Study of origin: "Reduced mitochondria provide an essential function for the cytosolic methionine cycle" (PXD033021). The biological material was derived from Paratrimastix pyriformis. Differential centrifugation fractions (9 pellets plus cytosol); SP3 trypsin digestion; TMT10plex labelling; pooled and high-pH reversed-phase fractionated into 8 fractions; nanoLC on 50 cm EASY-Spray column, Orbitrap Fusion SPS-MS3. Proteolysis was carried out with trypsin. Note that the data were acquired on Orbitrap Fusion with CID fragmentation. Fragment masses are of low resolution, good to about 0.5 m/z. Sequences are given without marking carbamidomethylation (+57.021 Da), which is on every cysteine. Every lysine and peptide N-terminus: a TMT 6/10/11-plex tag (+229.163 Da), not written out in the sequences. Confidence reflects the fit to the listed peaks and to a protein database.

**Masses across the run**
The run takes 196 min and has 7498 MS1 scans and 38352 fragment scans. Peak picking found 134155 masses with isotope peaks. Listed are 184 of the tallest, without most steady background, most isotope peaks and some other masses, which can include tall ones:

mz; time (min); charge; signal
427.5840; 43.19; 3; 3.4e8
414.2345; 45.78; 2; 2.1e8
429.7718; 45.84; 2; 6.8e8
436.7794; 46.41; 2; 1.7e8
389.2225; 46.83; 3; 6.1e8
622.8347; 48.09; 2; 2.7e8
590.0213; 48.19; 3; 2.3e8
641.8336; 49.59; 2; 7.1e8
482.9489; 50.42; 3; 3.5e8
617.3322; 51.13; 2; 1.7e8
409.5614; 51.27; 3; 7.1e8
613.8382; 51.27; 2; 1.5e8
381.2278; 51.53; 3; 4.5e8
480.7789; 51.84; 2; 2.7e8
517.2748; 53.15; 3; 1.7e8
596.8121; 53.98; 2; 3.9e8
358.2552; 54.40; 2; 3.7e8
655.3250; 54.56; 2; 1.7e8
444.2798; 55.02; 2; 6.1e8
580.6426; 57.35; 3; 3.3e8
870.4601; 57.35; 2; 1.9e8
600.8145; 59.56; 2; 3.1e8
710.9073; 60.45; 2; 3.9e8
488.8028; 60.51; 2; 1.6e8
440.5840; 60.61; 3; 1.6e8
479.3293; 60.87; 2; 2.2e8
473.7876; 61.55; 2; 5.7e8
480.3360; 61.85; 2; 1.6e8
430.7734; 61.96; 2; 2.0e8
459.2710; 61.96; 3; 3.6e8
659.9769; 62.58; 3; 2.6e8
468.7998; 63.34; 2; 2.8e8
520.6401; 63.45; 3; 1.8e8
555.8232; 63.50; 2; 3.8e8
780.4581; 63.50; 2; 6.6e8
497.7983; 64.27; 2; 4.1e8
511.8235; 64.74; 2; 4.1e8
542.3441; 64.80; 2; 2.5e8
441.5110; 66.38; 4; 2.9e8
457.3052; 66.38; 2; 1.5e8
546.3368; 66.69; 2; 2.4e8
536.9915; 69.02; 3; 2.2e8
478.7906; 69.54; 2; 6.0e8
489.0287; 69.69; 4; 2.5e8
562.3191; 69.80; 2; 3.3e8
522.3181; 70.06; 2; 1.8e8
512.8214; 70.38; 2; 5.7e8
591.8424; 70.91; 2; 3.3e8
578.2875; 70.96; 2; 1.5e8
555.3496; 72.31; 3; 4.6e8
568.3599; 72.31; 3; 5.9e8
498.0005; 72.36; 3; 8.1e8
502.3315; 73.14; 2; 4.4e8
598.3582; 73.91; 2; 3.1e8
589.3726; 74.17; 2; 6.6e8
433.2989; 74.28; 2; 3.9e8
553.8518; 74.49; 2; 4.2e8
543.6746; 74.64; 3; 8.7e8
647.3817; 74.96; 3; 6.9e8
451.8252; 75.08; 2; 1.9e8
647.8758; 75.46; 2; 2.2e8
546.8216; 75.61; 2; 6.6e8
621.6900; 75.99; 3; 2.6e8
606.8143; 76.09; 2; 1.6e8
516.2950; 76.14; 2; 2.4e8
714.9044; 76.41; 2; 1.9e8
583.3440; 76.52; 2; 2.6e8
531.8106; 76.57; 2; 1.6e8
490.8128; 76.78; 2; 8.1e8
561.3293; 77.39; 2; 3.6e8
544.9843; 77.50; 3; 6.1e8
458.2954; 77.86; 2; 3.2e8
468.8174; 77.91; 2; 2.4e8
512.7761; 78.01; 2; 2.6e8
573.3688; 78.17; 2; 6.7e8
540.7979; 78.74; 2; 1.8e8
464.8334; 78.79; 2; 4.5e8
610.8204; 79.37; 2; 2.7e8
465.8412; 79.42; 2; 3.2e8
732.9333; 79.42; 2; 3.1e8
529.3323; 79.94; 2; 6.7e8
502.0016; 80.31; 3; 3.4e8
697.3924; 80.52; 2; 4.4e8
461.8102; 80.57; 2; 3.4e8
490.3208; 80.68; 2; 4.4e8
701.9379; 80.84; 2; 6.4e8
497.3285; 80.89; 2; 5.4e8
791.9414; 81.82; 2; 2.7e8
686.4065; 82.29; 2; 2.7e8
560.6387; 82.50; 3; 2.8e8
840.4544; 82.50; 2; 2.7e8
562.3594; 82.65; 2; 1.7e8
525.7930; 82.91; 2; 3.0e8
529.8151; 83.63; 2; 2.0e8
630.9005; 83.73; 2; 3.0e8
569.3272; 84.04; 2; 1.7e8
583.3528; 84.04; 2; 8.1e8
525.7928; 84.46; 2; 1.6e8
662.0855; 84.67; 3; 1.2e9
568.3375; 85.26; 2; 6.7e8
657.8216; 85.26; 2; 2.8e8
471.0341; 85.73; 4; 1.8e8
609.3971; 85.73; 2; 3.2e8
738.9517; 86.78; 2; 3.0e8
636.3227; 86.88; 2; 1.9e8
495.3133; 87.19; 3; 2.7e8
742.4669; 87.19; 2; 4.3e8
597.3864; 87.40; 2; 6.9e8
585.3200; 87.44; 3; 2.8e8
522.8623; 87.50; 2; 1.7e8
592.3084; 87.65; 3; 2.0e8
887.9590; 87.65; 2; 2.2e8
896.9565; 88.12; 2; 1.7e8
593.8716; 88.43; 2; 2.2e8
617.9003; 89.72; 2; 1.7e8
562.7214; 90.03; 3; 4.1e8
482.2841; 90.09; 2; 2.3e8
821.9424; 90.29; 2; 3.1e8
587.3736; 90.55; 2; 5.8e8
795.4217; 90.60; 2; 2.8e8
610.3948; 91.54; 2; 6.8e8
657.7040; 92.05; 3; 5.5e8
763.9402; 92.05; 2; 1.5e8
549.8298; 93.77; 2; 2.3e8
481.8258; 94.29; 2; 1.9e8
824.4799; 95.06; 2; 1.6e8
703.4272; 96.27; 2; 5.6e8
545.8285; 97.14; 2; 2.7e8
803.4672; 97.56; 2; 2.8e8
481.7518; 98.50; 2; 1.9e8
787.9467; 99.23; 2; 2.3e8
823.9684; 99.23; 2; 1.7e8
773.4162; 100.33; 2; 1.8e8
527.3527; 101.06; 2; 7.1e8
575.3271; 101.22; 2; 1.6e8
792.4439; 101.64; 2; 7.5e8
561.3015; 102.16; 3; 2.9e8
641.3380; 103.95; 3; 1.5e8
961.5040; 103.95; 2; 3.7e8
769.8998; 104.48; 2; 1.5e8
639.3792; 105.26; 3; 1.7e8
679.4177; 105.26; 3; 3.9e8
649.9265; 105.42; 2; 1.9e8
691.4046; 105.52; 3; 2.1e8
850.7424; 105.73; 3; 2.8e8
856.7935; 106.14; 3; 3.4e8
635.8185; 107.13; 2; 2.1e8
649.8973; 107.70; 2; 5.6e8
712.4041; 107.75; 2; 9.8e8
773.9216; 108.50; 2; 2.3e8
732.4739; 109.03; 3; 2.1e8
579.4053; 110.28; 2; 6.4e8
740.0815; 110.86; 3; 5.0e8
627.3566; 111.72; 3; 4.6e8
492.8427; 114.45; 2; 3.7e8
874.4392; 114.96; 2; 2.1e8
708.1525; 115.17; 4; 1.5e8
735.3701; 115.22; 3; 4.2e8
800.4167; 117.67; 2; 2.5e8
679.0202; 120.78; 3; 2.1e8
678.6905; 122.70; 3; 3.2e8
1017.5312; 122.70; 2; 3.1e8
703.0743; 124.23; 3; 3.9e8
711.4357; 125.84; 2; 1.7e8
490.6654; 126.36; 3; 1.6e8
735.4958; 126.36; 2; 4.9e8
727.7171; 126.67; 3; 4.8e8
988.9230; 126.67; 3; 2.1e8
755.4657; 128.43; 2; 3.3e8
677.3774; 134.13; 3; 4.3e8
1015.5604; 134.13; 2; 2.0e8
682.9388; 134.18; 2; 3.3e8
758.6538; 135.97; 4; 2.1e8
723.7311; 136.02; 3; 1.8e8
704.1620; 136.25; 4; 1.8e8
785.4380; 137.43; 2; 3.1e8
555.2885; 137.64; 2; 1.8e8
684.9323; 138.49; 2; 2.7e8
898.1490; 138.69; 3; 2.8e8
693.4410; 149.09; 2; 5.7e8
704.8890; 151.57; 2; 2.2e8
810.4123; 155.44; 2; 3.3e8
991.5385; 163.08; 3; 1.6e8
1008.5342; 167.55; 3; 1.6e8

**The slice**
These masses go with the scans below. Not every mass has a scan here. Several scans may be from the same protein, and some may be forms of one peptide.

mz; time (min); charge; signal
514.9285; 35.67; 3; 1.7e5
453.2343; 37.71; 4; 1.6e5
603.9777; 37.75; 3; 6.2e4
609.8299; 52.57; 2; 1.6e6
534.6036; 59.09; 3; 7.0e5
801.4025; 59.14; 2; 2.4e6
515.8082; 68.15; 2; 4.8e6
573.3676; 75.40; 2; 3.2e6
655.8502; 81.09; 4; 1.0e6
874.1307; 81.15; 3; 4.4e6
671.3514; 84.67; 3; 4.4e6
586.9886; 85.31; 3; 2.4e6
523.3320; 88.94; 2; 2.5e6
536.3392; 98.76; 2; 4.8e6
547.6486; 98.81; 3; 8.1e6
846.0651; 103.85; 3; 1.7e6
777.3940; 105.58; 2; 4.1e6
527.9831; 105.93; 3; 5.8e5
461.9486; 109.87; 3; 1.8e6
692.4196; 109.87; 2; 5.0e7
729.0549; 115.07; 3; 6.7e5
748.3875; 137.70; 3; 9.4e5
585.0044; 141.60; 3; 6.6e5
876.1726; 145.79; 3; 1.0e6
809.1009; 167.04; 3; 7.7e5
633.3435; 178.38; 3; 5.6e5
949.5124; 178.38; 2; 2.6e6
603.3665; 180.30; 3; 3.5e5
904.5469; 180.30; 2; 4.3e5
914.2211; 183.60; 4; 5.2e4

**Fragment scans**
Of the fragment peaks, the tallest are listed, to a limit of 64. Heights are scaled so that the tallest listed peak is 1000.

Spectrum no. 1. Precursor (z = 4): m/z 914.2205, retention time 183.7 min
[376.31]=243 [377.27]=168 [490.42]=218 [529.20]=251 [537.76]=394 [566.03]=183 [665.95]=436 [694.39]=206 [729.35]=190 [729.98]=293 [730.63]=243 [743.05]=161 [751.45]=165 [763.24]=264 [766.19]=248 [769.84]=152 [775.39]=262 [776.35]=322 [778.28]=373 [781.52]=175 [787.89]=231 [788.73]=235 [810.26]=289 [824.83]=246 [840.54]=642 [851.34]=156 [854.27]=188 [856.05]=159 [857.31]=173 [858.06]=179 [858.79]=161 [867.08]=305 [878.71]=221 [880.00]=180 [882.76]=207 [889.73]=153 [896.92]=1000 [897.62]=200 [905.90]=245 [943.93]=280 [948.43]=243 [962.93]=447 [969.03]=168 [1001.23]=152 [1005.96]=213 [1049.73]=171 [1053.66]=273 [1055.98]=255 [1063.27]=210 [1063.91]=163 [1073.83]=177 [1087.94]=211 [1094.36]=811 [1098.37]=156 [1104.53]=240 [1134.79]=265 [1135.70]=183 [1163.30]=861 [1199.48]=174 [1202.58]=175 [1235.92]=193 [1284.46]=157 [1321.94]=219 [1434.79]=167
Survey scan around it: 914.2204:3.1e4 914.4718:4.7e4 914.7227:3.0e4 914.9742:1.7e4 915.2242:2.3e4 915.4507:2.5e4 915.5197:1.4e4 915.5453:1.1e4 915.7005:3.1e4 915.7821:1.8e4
Matches:
  ALDASASSAAGAGAGAADSLPAEDLTW[+3.9949]LEDFLK, probability 35%
Marked peaks: 376.31 is y1, 529.20 is b3, 537.76 is b10++, 665.95 is b14++, 729.98 is b16++, 751.45 is y4, 1063.27 is y16++, 1202.58 is b12

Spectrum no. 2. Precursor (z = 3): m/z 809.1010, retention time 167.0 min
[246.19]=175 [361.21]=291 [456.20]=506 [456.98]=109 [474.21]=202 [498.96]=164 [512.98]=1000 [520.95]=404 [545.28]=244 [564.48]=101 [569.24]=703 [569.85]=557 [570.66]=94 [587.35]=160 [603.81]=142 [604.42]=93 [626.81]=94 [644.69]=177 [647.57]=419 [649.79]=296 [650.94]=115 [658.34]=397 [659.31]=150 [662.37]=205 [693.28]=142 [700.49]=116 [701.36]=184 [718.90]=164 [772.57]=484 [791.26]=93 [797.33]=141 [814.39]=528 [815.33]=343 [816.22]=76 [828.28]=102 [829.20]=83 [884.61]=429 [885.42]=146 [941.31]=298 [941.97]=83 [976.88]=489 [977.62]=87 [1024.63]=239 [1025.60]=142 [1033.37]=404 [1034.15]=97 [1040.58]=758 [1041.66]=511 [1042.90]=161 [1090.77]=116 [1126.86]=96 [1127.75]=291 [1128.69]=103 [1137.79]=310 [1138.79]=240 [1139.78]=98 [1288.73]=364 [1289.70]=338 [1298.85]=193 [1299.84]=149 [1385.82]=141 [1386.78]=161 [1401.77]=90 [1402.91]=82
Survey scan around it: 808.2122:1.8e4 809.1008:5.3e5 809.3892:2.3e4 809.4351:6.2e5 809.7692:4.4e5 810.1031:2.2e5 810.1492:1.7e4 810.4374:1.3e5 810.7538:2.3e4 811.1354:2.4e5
Matches: none found

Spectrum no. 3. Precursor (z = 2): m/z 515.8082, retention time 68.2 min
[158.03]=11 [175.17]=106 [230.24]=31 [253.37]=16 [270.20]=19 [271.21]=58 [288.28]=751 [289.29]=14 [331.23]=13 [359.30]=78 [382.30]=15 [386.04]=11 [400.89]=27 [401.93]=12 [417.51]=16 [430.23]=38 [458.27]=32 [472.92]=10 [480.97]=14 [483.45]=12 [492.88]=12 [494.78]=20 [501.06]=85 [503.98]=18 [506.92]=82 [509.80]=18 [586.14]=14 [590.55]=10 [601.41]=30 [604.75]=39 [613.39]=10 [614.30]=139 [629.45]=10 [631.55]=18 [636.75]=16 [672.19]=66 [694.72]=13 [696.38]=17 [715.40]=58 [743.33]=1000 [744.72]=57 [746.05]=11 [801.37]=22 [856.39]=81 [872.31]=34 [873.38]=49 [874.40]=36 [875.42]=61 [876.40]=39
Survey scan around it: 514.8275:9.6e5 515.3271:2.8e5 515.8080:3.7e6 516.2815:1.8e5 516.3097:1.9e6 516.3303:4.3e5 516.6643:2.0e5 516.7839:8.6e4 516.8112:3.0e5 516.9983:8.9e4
Matches:
  EAALEIR, probability 90%
Marked peaks: 175.17 is y1, 271.21 is y2-NH3, 288.28 is y2, 359.30 is b1, 430.23 is b2, 501.06 is b3, 506.92 is prec-H2O++, 601.41 is y5, 614.30 is b4, 672.19 is y6, 715.40 is a5, 743.33 is b5, 856.39 is b6

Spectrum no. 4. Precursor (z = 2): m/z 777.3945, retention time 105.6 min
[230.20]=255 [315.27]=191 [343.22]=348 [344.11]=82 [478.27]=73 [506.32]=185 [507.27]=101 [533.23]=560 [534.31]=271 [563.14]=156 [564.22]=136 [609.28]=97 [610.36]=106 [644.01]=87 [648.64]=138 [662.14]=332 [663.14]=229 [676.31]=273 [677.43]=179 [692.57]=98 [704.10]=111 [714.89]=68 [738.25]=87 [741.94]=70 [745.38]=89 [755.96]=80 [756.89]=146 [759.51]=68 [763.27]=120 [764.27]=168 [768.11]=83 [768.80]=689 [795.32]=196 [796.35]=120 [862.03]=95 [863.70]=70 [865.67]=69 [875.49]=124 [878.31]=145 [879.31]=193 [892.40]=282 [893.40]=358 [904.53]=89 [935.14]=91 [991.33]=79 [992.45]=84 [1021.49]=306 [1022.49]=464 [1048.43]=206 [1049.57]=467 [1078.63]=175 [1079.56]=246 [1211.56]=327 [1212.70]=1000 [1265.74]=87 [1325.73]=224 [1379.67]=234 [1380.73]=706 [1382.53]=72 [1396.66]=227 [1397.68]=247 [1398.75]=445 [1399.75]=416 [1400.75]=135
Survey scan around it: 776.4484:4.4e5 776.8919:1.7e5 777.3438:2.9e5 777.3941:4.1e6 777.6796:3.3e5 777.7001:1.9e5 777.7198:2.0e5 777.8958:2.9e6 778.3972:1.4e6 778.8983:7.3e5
Matches:
  LYGISEEGWDR, probability 99%
Marked peaks: 315.27 is a1, 343.22 is b1, 478.27 is a2, 506.32 is b2, 533.23 is y4, 662.14 is y5, 676.31 is b4, 745.38 is b5-H2O, 763.27 is b5, 878.31 is y7, 892.40 is b6, 991.33 is y8, 1021.49 is b7, 1048.43 is y9, 1078.63 is b8, 1211.56 is y10, 1379.67 is b10

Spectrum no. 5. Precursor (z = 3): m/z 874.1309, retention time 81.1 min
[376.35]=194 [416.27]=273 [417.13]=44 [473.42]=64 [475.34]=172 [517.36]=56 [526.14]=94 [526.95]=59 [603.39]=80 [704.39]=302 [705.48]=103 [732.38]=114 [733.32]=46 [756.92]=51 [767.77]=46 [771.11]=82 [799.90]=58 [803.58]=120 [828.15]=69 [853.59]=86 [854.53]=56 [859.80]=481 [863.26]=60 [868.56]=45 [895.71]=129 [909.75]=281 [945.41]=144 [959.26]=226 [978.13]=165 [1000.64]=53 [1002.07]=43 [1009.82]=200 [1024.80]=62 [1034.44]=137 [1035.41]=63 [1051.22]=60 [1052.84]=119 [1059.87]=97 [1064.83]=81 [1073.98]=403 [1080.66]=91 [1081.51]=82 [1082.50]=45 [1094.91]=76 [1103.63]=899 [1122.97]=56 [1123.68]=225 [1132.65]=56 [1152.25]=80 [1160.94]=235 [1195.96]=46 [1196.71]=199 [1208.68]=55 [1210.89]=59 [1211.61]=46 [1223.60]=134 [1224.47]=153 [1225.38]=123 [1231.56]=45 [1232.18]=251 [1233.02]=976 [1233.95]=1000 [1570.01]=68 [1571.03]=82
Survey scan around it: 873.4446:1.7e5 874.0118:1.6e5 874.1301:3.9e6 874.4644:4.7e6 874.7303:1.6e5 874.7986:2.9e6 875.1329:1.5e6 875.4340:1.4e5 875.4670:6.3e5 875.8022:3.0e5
Matches:
  ADTTNYRPYTQGGYVTQVK, probability 99%
Marked peaks: 376.35 is y1, 416.27 is b2, 417.13 is b2 13C, 475.34 is y2, 517.36 is b3, 603.39 is y3, 704.39 is y4, 705.48 is y4 13C, 732.38 is b5, 733.32 is b5 13C, 771.11 is b11++, 803.58 is y5, 828.15 is b13++, 909.75 is b14++, 945.41 is y14++, 959.26 is b15++, 1000.64 is b16-H2O++, 1002.07 is y15++, 1009.82 is b16++, 1052.84 is y16++, 1064.83 is b17-H2O++, 1073.98 is b17++, 1080.66 is y8, 1122.97 is b18++, 1160.94 is y18++, 1208.68 is y9, 1570.01 is y12, 1571.03 is y12 13C

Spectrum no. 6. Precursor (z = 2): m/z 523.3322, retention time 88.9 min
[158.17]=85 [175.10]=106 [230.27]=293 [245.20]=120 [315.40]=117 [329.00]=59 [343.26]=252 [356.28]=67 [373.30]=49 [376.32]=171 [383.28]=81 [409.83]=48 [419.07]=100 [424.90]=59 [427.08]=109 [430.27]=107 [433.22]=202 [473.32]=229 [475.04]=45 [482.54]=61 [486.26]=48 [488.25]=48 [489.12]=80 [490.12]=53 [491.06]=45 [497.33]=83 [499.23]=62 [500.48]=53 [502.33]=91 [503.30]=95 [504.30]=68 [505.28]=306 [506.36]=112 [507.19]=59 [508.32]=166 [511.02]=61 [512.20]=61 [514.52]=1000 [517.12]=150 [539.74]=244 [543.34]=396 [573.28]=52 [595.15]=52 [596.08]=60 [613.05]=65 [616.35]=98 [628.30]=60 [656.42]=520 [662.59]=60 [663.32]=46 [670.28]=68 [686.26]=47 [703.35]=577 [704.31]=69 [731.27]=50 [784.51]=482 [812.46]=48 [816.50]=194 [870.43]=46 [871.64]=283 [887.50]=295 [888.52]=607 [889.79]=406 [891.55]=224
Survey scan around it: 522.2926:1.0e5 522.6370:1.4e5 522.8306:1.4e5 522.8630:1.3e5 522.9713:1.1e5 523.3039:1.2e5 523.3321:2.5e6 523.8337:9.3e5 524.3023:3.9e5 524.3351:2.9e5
Matches:
  LSLLQSR, probability 99%
Marked peaks: 158.17 is y1-NH3, 175.10 is y1, 245.20 is y2-NH3, 343.26 is b1, 430.27 is b2, 486.26 is y4-NH3, 503.30 is y4, 514.52 is prec-H2O++, 543.34 is b3, 616.35 is y5, 656.42 is b4, 703.35 is y6, 704.31 is y6 13C, 784.51 is b5, 871.64 is b6

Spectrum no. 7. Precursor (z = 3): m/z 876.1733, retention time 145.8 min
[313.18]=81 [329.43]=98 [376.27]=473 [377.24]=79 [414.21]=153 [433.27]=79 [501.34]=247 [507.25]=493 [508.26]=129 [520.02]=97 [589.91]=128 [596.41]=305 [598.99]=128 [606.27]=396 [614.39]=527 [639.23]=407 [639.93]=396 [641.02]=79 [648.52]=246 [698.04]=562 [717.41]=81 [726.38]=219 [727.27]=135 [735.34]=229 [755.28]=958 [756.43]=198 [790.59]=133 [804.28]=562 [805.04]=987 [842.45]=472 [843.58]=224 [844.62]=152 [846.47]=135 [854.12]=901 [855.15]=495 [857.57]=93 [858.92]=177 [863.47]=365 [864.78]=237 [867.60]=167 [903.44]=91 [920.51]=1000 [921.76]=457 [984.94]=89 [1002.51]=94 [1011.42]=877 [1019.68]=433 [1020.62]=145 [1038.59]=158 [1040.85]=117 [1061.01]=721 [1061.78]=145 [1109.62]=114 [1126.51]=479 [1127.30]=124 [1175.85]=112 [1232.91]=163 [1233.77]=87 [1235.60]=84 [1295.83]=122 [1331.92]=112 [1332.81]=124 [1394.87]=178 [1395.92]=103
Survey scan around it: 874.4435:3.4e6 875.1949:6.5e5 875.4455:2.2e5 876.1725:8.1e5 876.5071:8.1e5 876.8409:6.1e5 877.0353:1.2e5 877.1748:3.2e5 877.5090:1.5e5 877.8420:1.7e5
Matches:
  VAAGNLSPVASVVGGVVGQEVMK, probability 99%
Marked peaks: 376.27 is y1, 377.24 is y1 13C, 507.25 is y2, 508.26 is y2 13C, 589.91 is b11-H2O++, 598.99 is b11++, 606.27 is y3, 648.52 is b12++, 698.04 is b13++, 717.41 is y4-H2O or b14-H2O++, 726.38 is b14++, 735.34 is y4, 755.28 is b15++ or b6, 804.28 is b16++, 842.45 is b7, 843.58 is b7 13C, 846.47 is y5-NH3, 854.12 is b17++, 863.47 is y5, 903.44 is y6-NH3, 920.51 is y6, 1011.42 is b20++, 1019.68 is y7, 1020.62 is y7 13C, 1038.59 is b9, 1061.01 is b21++, 1109.62 is b10, 1126.51 is b22++, 1295.83 is b12, 1394.87 is b13, 1395.92 is b13 13C

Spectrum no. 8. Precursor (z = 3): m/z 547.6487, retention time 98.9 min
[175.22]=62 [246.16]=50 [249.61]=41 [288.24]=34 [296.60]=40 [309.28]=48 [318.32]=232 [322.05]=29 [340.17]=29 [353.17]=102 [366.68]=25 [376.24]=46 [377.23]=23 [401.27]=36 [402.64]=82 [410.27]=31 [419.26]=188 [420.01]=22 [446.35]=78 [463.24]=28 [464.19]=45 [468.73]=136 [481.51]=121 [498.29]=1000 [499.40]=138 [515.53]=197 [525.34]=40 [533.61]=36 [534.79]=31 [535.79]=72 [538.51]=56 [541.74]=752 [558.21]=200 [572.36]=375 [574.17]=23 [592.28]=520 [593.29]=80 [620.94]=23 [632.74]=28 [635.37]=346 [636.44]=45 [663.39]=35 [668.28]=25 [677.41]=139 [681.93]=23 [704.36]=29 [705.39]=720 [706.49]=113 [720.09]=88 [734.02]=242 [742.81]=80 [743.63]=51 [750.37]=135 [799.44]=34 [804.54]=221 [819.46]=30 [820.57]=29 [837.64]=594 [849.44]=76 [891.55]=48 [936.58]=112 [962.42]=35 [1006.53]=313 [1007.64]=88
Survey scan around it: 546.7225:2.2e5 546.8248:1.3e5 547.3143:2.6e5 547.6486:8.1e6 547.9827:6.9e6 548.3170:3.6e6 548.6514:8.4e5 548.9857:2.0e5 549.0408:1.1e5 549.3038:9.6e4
Matches:
  FSQLVSDHPLIR, probability 99%
Marked peaks: 175.22 is y1, 249.61 is y4++, 288.24 is y2, 318.32 is y5++, 353.17 is b4++, 401.27 is y3, 419.26 is y7++, 464.19 is b2, 468.73 is y8++, 498.29 is y4, 499.40 is y4 13C, 525.34 is y9++, 541.74 is prec-H2O+++, 572.36 is b8++, 592.28 is b3, 593.29 is b3 13C, 620.94 is b9++, 632.74 is y11++, 635.37 is y5, 636.44 is y5 13C, 677.41 is b10++ or a4, 705.39 is b4, 706.49 is b4 13C, 734.02 is b11++, 750.37 is y6, 804.54 is b5, 819.46 is y7-H2O, 891.55 is b6, 936.58 is y8, 1006.53 is b7, 1007.64 is b7 13C

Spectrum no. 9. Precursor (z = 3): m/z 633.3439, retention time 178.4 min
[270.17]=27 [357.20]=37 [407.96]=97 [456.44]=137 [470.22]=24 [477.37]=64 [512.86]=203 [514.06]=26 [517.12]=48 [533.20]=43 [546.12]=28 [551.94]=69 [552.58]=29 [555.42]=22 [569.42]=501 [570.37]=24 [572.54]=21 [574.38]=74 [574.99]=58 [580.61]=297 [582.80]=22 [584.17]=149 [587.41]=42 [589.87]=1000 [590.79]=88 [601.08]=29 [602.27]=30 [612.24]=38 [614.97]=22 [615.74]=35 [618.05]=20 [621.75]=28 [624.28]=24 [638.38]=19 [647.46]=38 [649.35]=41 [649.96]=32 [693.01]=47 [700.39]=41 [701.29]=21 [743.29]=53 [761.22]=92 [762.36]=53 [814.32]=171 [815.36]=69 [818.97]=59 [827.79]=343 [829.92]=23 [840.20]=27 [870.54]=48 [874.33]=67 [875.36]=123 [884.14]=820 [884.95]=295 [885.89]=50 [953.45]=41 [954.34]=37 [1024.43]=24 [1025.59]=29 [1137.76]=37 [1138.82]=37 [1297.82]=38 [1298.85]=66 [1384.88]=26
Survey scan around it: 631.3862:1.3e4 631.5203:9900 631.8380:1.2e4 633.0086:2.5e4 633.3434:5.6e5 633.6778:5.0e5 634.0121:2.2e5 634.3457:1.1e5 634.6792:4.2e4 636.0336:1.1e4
Matches:
  ELDINPLLCSPDGIL, probability 90%
Marked peaks: 407.96 is b5++, 456.44 is b6++, 512.86 is b7++, 569.42 is b8++, 584.17 is y6-NH3, 587.41 is b3, 601.08 is y6, 649.35 is b9++, 693.01 is b10++, 700.39 is b4, 701.29 is b4 13C, 761.22 is y7, 762.36 is y7 13C, 814.32 is b5, 815.36 is b5 13C, 827.79 is b13++, 874.33 is y8, 875.36 is b14-H2O++ or b14-NH3++, 884.14 is b14++, 1024.43 is b7, 1137.76 is b8

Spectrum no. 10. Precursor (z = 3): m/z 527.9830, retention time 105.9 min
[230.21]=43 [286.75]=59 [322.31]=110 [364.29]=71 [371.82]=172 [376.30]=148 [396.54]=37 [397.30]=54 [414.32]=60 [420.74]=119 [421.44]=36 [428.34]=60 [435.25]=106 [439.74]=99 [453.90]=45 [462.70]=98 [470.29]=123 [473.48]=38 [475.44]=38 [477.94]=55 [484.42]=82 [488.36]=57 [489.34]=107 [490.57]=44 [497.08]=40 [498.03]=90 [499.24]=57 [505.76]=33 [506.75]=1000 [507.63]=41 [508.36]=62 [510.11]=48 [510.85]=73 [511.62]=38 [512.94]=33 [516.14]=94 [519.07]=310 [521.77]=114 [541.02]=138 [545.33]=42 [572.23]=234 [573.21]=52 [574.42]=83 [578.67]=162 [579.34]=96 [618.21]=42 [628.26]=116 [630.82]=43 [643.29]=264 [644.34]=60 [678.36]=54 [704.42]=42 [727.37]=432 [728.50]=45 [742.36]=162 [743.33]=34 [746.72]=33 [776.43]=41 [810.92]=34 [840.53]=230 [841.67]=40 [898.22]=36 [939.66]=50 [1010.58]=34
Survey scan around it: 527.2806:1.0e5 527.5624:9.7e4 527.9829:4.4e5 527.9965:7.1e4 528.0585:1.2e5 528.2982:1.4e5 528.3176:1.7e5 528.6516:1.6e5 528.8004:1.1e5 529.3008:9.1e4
Matches:
  VIGEVIVAHLM[+15.9949]R, probability 99%
Marked peaks: 322.31 is y5++ or y2, 371.82 is y6++, 414.32 is a2, 420.74 is b6++, 428.34 is y7++, 435.25 is y3, 470.29 is b7++, 477.94 is y8++, 505.76 is b8++, 572.23 is y4, 573.21 is y4 13C, 574.42 is b9++, 628.26 is b4, 630.82 is b10++, 643.29 is y5, 644.34 is y5 13C, 704.42 is b11++, 727.37 is b5, 728.50 is b5 13C, 742.36 is y6, 743.33 is y6 13C, 840.53 is b6, 841.67 is b6 13C, 939.66 is b7, 1010.58 is b8

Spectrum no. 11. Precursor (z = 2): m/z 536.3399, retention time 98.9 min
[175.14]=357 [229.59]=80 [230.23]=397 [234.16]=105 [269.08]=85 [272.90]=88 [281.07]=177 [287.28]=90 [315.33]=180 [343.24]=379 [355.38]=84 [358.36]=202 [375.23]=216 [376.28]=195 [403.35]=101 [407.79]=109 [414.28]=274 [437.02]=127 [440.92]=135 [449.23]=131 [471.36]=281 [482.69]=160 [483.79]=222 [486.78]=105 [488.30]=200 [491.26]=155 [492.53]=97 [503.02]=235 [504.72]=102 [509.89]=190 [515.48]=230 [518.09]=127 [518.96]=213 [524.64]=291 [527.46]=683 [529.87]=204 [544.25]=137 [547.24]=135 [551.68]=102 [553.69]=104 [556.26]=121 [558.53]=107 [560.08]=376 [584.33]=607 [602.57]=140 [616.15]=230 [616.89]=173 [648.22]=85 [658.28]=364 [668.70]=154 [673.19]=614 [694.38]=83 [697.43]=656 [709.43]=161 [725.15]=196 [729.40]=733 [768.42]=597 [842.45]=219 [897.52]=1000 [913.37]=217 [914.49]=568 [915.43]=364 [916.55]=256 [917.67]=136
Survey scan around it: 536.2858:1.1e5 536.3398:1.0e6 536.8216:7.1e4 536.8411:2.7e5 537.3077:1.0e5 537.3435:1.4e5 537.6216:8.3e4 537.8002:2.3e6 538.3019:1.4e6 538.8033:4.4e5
Matches:
  LAGLLAER, probability 99%
Marked peaks: 175.14 is y1, 315.33 is a1, 343.24 is b1, 375.23 is y3, 414.28 is b2, 471.36 is b3, 488.30 is y4, 527.46 is prec-H2O++, 584.33 is b4, 658.28 is y6, 697.43 is b5, 729.40 is y7, 768.42 is b6, 897.52 is b7

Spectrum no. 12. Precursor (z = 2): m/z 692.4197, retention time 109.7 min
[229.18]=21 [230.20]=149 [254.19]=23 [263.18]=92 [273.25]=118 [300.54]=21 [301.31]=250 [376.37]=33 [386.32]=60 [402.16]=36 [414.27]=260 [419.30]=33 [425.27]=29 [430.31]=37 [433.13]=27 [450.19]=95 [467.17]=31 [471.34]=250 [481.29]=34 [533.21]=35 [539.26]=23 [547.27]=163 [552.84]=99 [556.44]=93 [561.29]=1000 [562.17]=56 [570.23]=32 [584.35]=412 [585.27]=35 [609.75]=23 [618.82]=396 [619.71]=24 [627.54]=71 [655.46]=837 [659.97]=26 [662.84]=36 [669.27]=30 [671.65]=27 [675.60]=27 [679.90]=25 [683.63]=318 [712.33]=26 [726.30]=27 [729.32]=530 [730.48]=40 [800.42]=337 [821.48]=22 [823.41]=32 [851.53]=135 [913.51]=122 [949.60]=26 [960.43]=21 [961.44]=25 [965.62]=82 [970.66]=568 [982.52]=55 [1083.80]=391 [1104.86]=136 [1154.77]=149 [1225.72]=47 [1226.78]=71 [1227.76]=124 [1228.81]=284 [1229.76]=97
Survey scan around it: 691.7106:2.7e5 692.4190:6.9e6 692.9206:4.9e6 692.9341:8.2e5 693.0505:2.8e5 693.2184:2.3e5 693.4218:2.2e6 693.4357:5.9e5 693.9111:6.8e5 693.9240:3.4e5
Matches:
  ALGLAPVNRPF, probability 99%
Marked peaks: 263.18 is y2, 273.25 is a1, 301.31 is b1, 386.32 is a2, 402.16 is y3-NH3, 414.27 is b2, 419.30 is y3, 471.34 is b3, 533.21 is y4, 556.44 is a4, 561.29 is b9++, 584.35 is b4, 585.27 is b4 13C, 655.46 is b5, 683.63 is prec-H2O++, 712.33 is y6-NH3, 729.32 is y6, 730.48 is y6 13C, 800.42 is y7, 851.53 is b7, 913.51 is y8, 965.62 is b8, 970.66 is y9, 1083.80 is y10

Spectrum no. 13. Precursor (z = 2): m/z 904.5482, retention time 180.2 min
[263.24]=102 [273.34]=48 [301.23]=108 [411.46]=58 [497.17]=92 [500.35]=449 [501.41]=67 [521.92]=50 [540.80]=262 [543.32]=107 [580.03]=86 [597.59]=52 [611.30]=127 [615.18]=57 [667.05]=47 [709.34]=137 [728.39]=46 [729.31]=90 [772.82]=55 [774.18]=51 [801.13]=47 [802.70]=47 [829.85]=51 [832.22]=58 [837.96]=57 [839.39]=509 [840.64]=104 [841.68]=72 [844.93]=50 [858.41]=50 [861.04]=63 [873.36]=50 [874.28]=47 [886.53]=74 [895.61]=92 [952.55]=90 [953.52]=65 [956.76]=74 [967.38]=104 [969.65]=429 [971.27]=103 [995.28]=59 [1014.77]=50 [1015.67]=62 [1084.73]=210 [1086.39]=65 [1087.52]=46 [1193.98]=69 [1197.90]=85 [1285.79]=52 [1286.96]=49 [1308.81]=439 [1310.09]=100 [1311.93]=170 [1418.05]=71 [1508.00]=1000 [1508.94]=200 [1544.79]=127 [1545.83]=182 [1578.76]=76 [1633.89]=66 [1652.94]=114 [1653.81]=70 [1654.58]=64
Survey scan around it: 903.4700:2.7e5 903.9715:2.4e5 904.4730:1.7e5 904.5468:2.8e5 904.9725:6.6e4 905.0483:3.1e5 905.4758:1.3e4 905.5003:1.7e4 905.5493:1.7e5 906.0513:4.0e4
Matches:
  APVNIDQLIDVILR, probability 99%
Marked peaks: 273.34 is a1, 301.23 is b1, 497.17 is b3, 500.35 is y4, 501.41 is y4 13C, 611.30 is b4, 728.39 is y6, 839.39 is b6, 895.61 is prec-H2O++, 952.55 is y8-NH3, 953.52 is y8-NH3 13C, 967.38 is b7, 969.65 is y8, 1084.73 is y9, 1197.90 is y10, 1308.81 is b10, 1311.93 is y11, 1508.00 is y13, 1508.94 is y13 13C, 1633.89 is b13

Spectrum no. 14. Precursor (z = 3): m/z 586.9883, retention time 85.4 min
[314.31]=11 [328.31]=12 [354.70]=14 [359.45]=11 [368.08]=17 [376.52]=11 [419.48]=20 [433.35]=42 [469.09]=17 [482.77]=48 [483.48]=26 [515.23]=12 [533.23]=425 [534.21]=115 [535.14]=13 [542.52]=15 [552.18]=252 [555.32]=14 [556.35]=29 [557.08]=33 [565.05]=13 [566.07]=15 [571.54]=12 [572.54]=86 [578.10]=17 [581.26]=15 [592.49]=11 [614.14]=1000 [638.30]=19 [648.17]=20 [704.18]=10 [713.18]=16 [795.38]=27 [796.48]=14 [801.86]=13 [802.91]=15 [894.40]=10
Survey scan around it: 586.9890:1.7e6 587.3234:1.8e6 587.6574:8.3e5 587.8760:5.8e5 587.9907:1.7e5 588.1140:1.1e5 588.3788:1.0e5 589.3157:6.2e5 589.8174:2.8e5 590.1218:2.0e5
Matches:
  RAPTPLVFDPTCR, probability 99%
Marked peaks: 433.35 is b6++, 482.77 is b7++, 533.23 is y4, 534.21 is y4 13C, 556.35 is b8++, 614.14 is b9++, 795.38 is y6, 796.48 is y6 13C

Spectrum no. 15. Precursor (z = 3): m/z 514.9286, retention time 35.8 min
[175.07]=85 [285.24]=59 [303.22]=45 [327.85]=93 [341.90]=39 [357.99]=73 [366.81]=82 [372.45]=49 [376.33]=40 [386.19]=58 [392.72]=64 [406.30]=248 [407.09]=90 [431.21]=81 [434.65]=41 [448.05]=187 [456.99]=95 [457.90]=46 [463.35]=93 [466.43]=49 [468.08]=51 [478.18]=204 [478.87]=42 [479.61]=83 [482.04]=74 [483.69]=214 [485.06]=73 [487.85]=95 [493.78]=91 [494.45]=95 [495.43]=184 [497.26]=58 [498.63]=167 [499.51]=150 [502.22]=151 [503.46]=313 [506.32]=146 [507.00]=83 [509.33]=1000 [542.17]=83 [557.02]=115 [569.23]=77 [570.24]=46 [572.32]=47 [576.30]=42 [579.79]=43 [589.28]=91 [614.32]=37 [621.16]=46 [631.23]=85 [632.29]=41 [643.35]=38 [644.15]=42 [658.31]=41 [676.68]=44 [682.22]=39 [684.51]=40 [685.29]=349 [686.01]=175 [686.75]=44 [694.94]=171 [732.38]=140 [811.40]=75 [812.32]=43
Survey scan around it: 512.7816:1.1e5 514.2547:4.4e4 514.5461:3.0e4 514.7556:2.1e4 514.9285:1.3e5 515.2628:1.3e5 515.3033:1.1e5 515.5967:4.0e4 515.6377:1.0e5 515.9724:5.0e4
Matches:
  HSDIETEAQQR, probability 99%
Marked peaks: 175.07 is y1, 303.22 is y2, 366.81 is y6++, 406.30 is b5++, 431.21 is y3 or y7++, 456.99 is b6++, 487.85 is y8++, 502.22 is y4, 509.33 is prec-H2O+++, 557.02 is b8++, 569.23 is b3, 589.28 is y10++, 631.23 is y5, 632.29 is y5 13C, 682.22 is b4, 685.29 is b10++, 732.38 is y6, 811.40 is b5, 812.32 is b5 13C

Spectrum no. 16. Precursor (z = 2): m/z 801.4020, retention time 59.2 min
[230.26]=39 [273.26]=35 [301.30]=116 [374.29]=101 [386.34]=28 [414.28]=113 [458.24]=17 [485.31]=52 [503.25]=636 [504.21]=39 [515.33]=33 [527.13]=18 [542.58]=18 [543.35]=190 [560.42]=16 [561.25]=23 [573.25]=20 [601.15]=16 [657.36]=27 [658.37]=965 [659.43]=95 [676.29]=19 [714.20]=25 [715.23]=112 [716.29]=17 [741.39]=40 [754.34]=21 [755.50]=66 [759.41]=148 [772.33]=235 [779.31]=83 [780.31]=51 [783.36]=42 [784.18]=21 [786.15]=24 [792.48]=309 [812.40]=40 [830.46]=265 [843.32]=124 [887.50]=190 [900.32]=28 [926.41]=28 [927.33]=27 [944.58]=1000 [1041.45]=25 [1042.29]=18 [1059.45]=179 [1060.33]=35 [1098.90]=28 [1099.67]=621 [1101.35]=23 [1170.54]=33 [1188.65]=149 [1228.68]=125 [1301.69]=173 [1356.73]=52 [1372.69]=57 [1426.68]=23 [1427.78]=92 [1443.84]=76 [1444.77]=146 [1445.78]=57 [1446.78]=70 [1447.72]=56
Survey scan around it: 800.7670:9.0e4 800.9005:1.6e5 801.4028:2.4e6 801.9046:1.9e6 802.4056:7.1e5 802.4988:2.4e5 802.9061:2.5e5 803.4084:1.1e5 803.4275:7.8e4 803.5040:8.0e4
Matches:
  ALEDTAGPDEQAR, probability 99%
Marked peaks: 273.26 is a1, 301.30 is b1, 374.29 is y3, 386.34 is a2, 414.28 is b2, 485.31 is y4-H2O, 503.25 is y4, 504.21 is y4 13C, 515.33 is a3, 543.35 is b3, 658.37 is b4, 659.43 is b4 13C, 715.23 is y6, 716.29 is y6 13C, 741.39 is b5-H2O, 754.34 is y7-H2O, 759.41 is b5, 772.33 is y7, 792.48 is prec-H2O++, 812.40 is b6-H2O, 830.46 is b6, 843.32 is y8, 887.50 is b7, 926.41 is y9-H2O, 944.58 is y9, 1041.45 is y10-H2O, 1042.29 is y10-H2O 13C, 1059.45 is y10, 1060.33 is y10 13C, 1099.67 is b9, 1170.54 is y11-H2O, 1188.65 is y11, 1228.68 is b10, 1301.69 is y12, 1356.73 is b11, 1427.78 is b12

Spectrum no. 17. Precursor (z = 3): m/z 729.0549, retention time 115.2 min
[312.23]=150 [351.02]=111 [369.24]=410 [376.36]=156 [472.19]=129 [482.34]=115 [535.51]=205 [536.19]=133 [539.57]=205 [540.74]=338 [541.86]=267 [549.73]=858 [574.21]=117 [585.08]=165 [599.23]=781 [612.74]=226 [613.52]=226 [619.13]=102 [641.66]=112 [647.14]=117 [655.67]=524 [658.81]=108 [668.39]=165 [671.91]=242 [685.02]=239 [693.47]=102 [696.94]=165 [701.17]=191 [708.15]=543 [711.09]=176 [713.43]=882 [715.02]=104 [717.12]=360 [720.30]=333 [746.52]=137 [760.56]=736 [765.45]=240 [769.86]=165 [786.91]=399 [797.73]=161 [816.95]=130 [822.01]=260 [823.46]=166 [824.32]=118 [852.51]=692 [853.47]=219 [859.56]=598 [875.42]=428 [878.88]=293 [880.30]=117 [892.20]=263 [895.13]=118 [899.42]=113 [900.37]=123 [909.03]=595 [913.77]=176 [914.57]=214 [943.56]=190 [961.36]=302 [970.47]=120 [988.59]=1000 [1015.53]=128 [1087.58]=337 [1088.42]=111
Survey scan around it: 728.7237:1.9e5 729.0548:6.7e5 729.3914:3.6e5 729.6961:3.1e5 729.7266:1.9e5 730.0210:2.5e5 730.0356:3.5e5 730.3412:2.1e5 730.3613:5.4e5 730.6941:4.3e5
Matches:
  CAIAGGTTHVIDFMIPPR, probability 99%
Marked peaks: 369.24 is y3, 482.34 is y4, 540.74 is b9-H2O++, 549.73 is b9++, 599.23 is b10++, 612.74 is y10++, 655.67 is b11++, 713.43 is b12++, 760.56 is y6, 786.91 is b13++, 852.51 is b14++, 875.42 is y7, 909.03 is b15++, 961.36 is b8, 988.59 is y8, 1087.58 is y9, 1088.42 is y9 13C

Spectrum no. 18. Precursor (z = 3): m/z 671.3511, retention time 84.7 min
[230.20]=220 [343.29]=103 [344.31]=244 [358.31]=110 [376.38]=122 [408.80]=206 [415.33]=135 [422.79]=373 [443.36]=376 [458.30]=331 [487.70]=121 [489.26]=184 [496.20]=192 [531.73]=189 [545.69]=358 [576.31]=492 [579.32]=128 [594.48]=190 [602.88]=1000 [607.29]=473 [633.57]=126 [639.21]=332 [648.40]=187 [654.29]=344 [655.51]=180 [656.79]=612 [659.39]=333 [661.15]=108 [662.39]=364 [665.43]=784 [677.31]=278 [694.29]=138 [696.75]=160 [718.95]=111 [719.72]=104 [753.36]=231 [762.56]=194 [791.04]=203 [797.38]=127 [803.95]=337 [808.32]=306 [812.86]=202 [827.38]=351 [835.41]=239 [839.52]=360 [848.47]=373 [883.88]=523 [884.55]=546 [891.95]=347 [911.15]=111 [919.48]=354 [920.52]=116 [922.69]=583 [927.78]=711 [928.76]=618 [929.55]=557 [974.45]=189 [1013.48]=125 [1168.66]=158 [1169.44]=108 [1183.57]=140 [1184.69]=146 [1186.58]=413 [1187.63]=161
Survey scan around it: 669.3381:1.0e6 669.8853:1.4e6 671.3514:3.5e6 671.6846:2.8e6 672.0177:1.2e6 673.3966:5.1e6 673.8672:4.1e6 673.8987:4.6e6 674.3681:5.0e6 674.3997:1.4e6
Matches:
  ISREEFVNMTSTAAAR, probability 99%
Marked peaks: 343.29 is b1, 358.31 is b4++, 422.79 is b5++, 489.26 is y5, 496.20 is b6++, 576.31 is y6, 602.88 is b8++, 665.43 is prec-H2O+++, 677.31 is y7, 718.95 is b10++, 753.36 is b11-H2O++, 762.56 is b11++, 808.32 is y8, 812.86 is b12++, 835.41 is y15++, 848.47 is b13++, 883.88 is b14++, 919.48 is b15++, 922.69 is y9, 974.45 is b6-NH3, 1168.66 is y11

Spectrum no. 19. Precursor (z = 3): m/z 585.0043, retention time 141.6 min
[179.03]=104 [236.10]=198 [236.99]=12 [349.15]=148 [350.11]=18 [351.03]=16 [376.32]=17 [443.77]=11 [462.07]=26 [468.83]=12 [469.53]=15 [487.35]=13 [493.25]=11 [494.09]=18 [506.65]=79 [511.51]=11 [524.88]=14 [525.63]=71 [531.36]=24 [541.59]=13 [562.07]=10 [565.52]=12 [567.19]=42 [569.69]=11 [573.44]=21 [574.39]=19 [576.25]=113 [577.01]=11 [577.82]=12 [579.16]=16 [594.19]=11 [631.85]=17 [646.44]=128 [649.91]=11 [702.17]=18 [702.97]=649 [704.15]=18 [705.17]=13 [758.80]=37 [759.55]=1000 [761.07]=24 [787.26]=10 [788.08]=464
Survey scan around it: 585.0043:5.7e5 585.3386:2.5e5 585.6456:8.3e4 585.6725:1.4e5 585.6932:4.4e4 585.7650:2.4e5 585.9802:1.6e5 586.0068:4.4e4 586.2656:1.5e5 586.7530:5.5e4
Matches:
  LKDAYEIILGC, probability 99%
Marked peaks: 179.03 is y1, 236.10 is y2, 349.15 is y3, 350.11 is y3 13C, 525.63 is b5++, 646.44 is b7++, 702.97 is b8++, 759.55 is b9++, 788.08 is b10++

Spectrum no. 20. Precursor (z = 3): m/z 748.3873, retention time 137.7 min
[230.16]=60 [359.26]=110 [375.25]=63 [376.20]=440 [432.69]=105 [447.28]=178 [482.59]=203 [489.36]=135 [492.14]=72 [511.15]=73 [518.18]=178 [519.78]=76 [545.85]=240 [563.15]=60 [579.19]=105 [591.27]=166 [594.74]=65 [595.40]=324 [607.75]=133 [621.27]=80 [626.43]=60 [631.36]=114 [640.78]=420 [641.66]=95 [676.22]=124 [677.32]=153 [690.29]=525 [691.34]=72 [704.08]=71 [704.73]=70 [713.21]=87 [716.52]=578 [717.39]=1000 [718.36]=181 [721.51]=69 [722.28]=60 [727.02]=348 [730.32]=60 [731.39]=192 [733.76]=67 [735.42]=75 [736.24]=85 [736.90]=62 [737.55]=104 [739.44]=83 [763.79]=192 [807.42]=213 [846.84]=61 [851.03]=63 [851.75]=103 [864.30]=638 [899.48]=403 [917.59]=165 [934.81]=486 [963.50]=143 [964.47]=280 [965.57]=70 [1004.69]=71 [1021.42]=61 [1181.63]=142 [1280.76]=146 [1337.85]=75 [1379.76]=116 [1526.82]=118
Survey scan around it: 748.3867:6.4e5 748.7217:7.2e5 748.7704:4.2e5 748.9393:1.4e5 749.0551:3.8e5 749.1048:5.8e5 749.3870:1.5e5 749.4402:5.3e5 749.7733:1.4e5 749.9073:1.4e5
Matches:
  CGADAFLGCVVM[+15.9949]PMIK, probability 99%
Marked peaks: 359.26 is y4++ or y1-NH3, 376.20 is y1, 432.69 is y5++, 447.28 is b2, 482.59 is b7++ or y6++, 489.36 is y2, 511.15 is b8++, 518.18 is b3, 591.27 is b9++, 640.78 is b10++ or y9++, 676.22 is a5, 690.29 is b11++, 717.39 is y4, 718.36 is y4 13C, 763.79 is b12++, 864.30 is y5, 934.81 is b15++, 963.50 is y6, 964.47 is b7, 965.57 is b7 13C, 1021.42 is b8, 1379.76 is b11

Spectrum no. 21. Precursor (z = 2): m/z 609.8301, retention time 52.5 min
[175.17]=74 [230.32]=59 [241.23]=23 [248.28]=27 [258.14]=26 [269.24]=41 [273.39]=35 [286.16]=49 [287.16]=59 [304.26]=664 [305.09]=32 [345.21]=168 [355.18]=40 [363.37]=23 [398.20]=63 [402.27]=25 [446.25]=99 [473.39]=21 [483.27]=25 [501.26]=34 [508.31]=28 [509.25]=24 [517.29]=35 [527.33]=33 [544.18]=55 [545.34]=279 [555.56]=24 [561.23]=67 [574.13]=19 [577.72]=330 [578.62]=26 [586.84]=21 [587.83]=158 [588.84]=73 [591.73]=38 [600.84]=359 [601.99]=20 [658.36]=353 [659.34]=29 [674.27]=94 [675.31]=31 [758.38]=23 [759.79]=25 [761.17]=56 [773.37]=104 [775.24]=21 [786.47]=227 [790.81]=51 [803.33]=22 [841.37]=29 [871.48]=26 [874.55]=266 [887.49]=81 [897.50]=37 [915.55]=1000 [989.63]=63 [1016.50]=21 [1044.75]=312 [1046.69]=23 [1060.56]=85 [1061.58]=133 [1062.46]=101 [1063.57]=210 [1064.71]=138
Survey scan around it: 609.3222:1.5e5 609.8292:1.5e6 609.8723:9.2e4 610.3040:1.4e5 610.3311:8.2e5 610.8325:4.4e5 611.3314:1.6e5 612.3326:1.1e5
Matches:
  DTVIQEER, probability 99%
Marked peaks: 175.17 is y1, 286.16 is y2-H2O, 287.16 is y2-NH3, 304.26 is y2, 345.21 is b1, 446.25 is b2, 517.29 is a3, 527.33 is b3-H2O, 544.18 is y4-NH3, 545.34 is b3, 561.23 is y4, 600.84 is prec-H2O++, 658.36 is b4, 659.34 is b4 13C, 674.27 is y5, 675.31 is y5 13C, 773.37 is y6, 786.47 is b5, 874.55 is y7, 887.49 is a6, 897.50 is b6-H2O, 915.55 is b6, 1044.75 is b7

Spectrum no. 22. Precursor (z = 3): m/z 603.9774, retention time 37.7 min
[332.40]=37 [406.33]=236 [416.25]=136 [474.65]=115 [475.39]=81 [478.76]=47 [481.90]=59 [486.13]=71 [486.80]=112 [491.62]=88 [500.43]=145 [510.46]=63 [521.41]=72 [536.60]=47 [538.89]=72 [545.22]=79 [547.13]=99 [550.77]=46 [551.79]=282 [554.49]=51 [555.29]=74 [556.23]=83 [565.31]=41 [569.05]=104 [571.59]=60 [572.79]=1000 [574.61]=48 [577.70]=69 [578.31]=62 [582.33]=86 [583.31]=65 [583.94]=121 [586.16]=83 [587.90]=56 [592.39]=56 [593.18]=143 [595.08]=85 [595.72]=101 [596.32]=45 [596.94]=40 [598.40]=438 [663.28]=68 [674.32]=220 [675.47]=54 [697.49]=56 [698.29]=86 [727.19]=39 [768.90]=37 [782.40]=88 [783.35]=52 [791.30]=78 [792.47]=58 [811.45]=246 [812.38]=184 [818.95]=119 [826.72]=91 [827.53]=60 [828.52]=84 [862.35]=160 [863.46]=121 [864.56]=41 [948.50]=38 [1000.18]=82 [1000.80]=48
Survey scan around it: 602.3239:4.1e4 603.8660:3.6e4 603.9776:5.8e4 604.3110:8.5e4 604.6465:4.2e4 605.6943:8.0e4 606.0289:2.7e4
Matches:
  AYQAAGAHHEEGLAR, probability 99%
Marked peaks: 406.33 is y7++, 416.25 is y4, 474.65 is y8++, 500.43 is b8++, 510.46 is y9++, 538.89 is y10++, 545.22 is y5, 569.05 is b9++, 592.39 is b3, 598.40 is prec-H2O+++, 663.28 is b4, 674.32 is y6, 675.47 is y6 13C, 698.29 is b11++, 791.30 is b6, 811.45 is y7, 862.35 is b7, 948.50 is y8

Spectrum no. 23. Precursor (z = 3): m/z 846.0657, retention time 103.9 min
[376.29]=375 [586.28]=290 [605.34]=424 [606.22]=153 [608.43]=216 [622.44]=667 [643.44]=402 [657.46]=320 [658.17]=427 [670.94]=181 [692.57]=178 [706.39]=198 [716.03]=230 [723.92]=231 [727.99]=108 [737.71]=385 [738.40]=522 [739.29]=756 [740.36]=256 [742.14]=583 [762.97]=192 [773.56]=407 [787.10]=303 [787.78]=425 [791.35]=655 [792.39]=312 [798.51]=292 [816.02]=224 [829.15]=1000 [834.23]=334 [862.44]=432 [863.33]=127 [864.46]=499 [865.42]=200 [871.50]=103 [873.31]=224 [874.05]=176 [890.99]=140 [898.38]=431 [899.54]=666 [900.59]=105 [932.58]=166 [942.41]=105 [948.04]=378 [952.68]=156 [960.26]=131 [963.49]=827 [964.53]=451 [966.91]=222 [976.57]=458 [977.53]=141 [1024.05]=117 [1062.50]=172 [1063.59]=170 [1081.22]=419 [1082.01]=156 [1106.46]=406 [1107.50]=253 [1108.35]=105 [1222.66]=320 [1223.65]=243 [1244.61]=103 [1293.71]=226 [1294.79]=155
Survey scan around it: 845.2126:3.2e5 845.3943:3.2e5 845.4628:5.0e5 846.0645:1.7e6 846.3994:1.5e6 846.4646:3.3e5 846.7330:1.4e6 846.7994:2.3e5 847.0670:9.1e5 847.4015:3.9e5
Matches:
  AYCDYGFHACVTAWNDK, probability 99%
Marked peaks: 376.29 is y1, 605.34 is y3, 622.44 is b8++, 658.17 is b9++, 716.03 is y10++, 737.71 is b10++, 739.29 is b4, 740.36 is b4 13C, 787.78 is b11++, 791.35 is y4, 792.39 is y4 13C, 862.44 is y5, 863.33 is y5 13C, 864.46 is b13-H2O++, 873.31 is b13++, 899.54 is y13++, 963.49 is y6, 964.53 is y6 13C, 966.91 is b14++, 1062.50 is y7, 1081.22 is b16++, 1106.46 is b7, 1107.50 is b7 13C, 1222.66 is y8, 1223.65 is y8 13C, 1293.71 is y9, 1294.79 is y9 13C

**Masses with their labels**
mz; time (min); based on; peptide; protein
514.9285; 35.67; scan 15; HSDIETEAQQR; Ubiquitin-activating enzyme E1 1 (A0ABQ8UDI7)
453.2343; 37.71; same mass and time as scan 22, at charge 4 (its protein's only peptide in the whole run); AYQAAGAHHEEGLAR; Uncharacterized protein (A0ABQ8UKZ2) (rests on one peptide)
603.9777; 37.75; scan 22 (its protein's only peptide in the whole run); AYQAAGAHHEEGLAR; Uncharacterized protein (A0ABQ8UKZ2) (rests on one peptide)
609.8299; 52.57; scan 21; DTVIQEER; dihydropyrimidinase (A0ABQ8UQ69)
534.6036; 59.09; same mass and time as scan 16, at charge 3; ALEDTAGPDEQAR; Lebercilin domain-containing protein (A0ABQ8UAK1)
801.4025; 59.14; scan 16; ALEDTAGPDEQAR; Lebercilin domain-containing protein (A0ABQ8UAK1)
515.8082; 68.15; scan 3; EAALEIR; dihydropyrimidinase (A0ABQ8UQ69)
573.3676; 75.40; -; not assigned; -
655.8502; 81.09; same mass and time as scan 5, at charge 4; ADTTNYRPYTQGGYVTQVK; Ubiquitin-activating enzyme E1 1 (A0ABQ8UDI7)
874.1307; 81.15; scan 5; ADTTNYRPYTQGGYVTQVK; Ubiquitin-activating enzyme E1 1 (A0ABQ8UDI7)
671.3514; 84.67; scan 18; ISREEFVNMTSTAAAR; dihydropyrimidinase (A0ABQ8UQ69)
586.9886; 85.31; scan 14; RAPTPLVFDPTCR; Ubiquitin-activating enzyme E1 1 (A0ABQ8UDI7)
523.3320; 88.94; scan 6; LSLLQSR; Ubiquitin-activating enzyme E1 1 (A0ABQ8UDI7)
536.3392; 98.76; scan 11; LAGLLAER; Lebercilin domain-containing protein (A0ABQ8UAK1)
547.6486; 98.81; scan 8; FSQLVSDHPLIR; Acetyl-CoA synthetase (A0ABQ8UX06)
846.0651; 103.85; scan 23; AYCDYGFHACVTAWNDK; dihydropyrimidinase (A0ABQ8UQ69)
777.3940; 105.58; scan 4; LYGISEEGWDR; Ubiquitin-activating enzyme E1 1 (A0ABQ8UDI7)
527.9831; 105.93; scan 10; VIGEVIVAHLM[+15.9949]R; dihydropyrimidinase (A0ABQ8UQ69)
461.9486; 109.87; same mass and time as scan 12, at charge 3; ALGLAPVNRPF; Acetyl-CoA synthetase (A0ABQ8UX06)
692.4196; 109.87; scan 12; ALGLAPVNRPF; Acetyl-CoA synthetase (A0ABQ8UX06)
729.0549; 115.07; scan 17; CAIAGGTTHVIDFMIPPR; dihydropyrimidinase (A0ABQ8UQ69)
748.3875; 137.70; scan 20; CGADAFLGCVVM[+15.9949]PMIK; Acetyl-CoA synthetase (A0ABQ8UX06)
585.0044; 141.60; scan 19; LKDAYEIILGC; Acetyl-CoA synthetase (A0ABQ8UX06)
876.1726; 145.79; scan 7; VAAGNLSPVASVVGGVVGQEVMK; Ubiquitin-activating enzyme E1 1 (A0ABQ8UDI7)
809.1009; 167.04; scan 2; not assigned; -
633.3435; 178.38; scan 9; ELDINPLLCSPDGIL; Acetyl-CoA synthetase (A0ABQ8UX06)
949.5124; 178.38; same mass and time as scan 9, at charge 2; ELDINPLLCSPDGIL; Acetyl-CoA synthetase (A0ABQ8UX06)
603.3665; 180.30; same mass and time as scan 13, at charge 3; APVNIDQLIDVILR; Acetyl-CoA synthetase (A0ABQ8UX06)
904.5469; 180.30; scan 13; APVNIDQLIDVILR; Acetyl-CoA synthetase (A0ABQ8UX06)
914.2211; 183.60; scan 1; ALDASASSAAGAGAGAADSLPAEDLTW[+3.9949]LEDFLK (only a guess); Ubiquitin-activating enzyme E1 1 (A0ABQ8UDI7), if the peptide is right

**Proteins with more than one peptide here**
- Scans 3, 10, 17, 18, 21 and 23: 6 peptides of dihydropyrimidinase (PAPYR_3271, A0ABQ8UQ69). These scans cover residues 134-151, 170-186, 298-304, 313-324, 413-428 and 524-531 of its 539 residues.
- Scans 4, 5, 6, 7, 14 and 15: 6 peptides of Ubiquitin-activating enzyme E1 1 (PAPYR_7259, A0ABQ8UDI7). These scans cover residues 247-265, 446-468, 819-831, 847-857, 1150-1156 and 1161-1171 of its 1390 residues. Scan 1 may belong here too.
- Scans 8, 9, 12, 13, 19 and 20: 6 peptides of Acetyl-CoA synthetase (PAPYR_1269, A0ABQ8UX06). These scans cover residues 708-734, 760-770 and 791-831 of its 862 residues.
- Scans 11 and 16: 2 peptides of Lebercilin domain-containing protein (PAPYR_10270, A0ABQ8UAK1). These scans cover residues 213-225 and 340-347 of its 475 residues.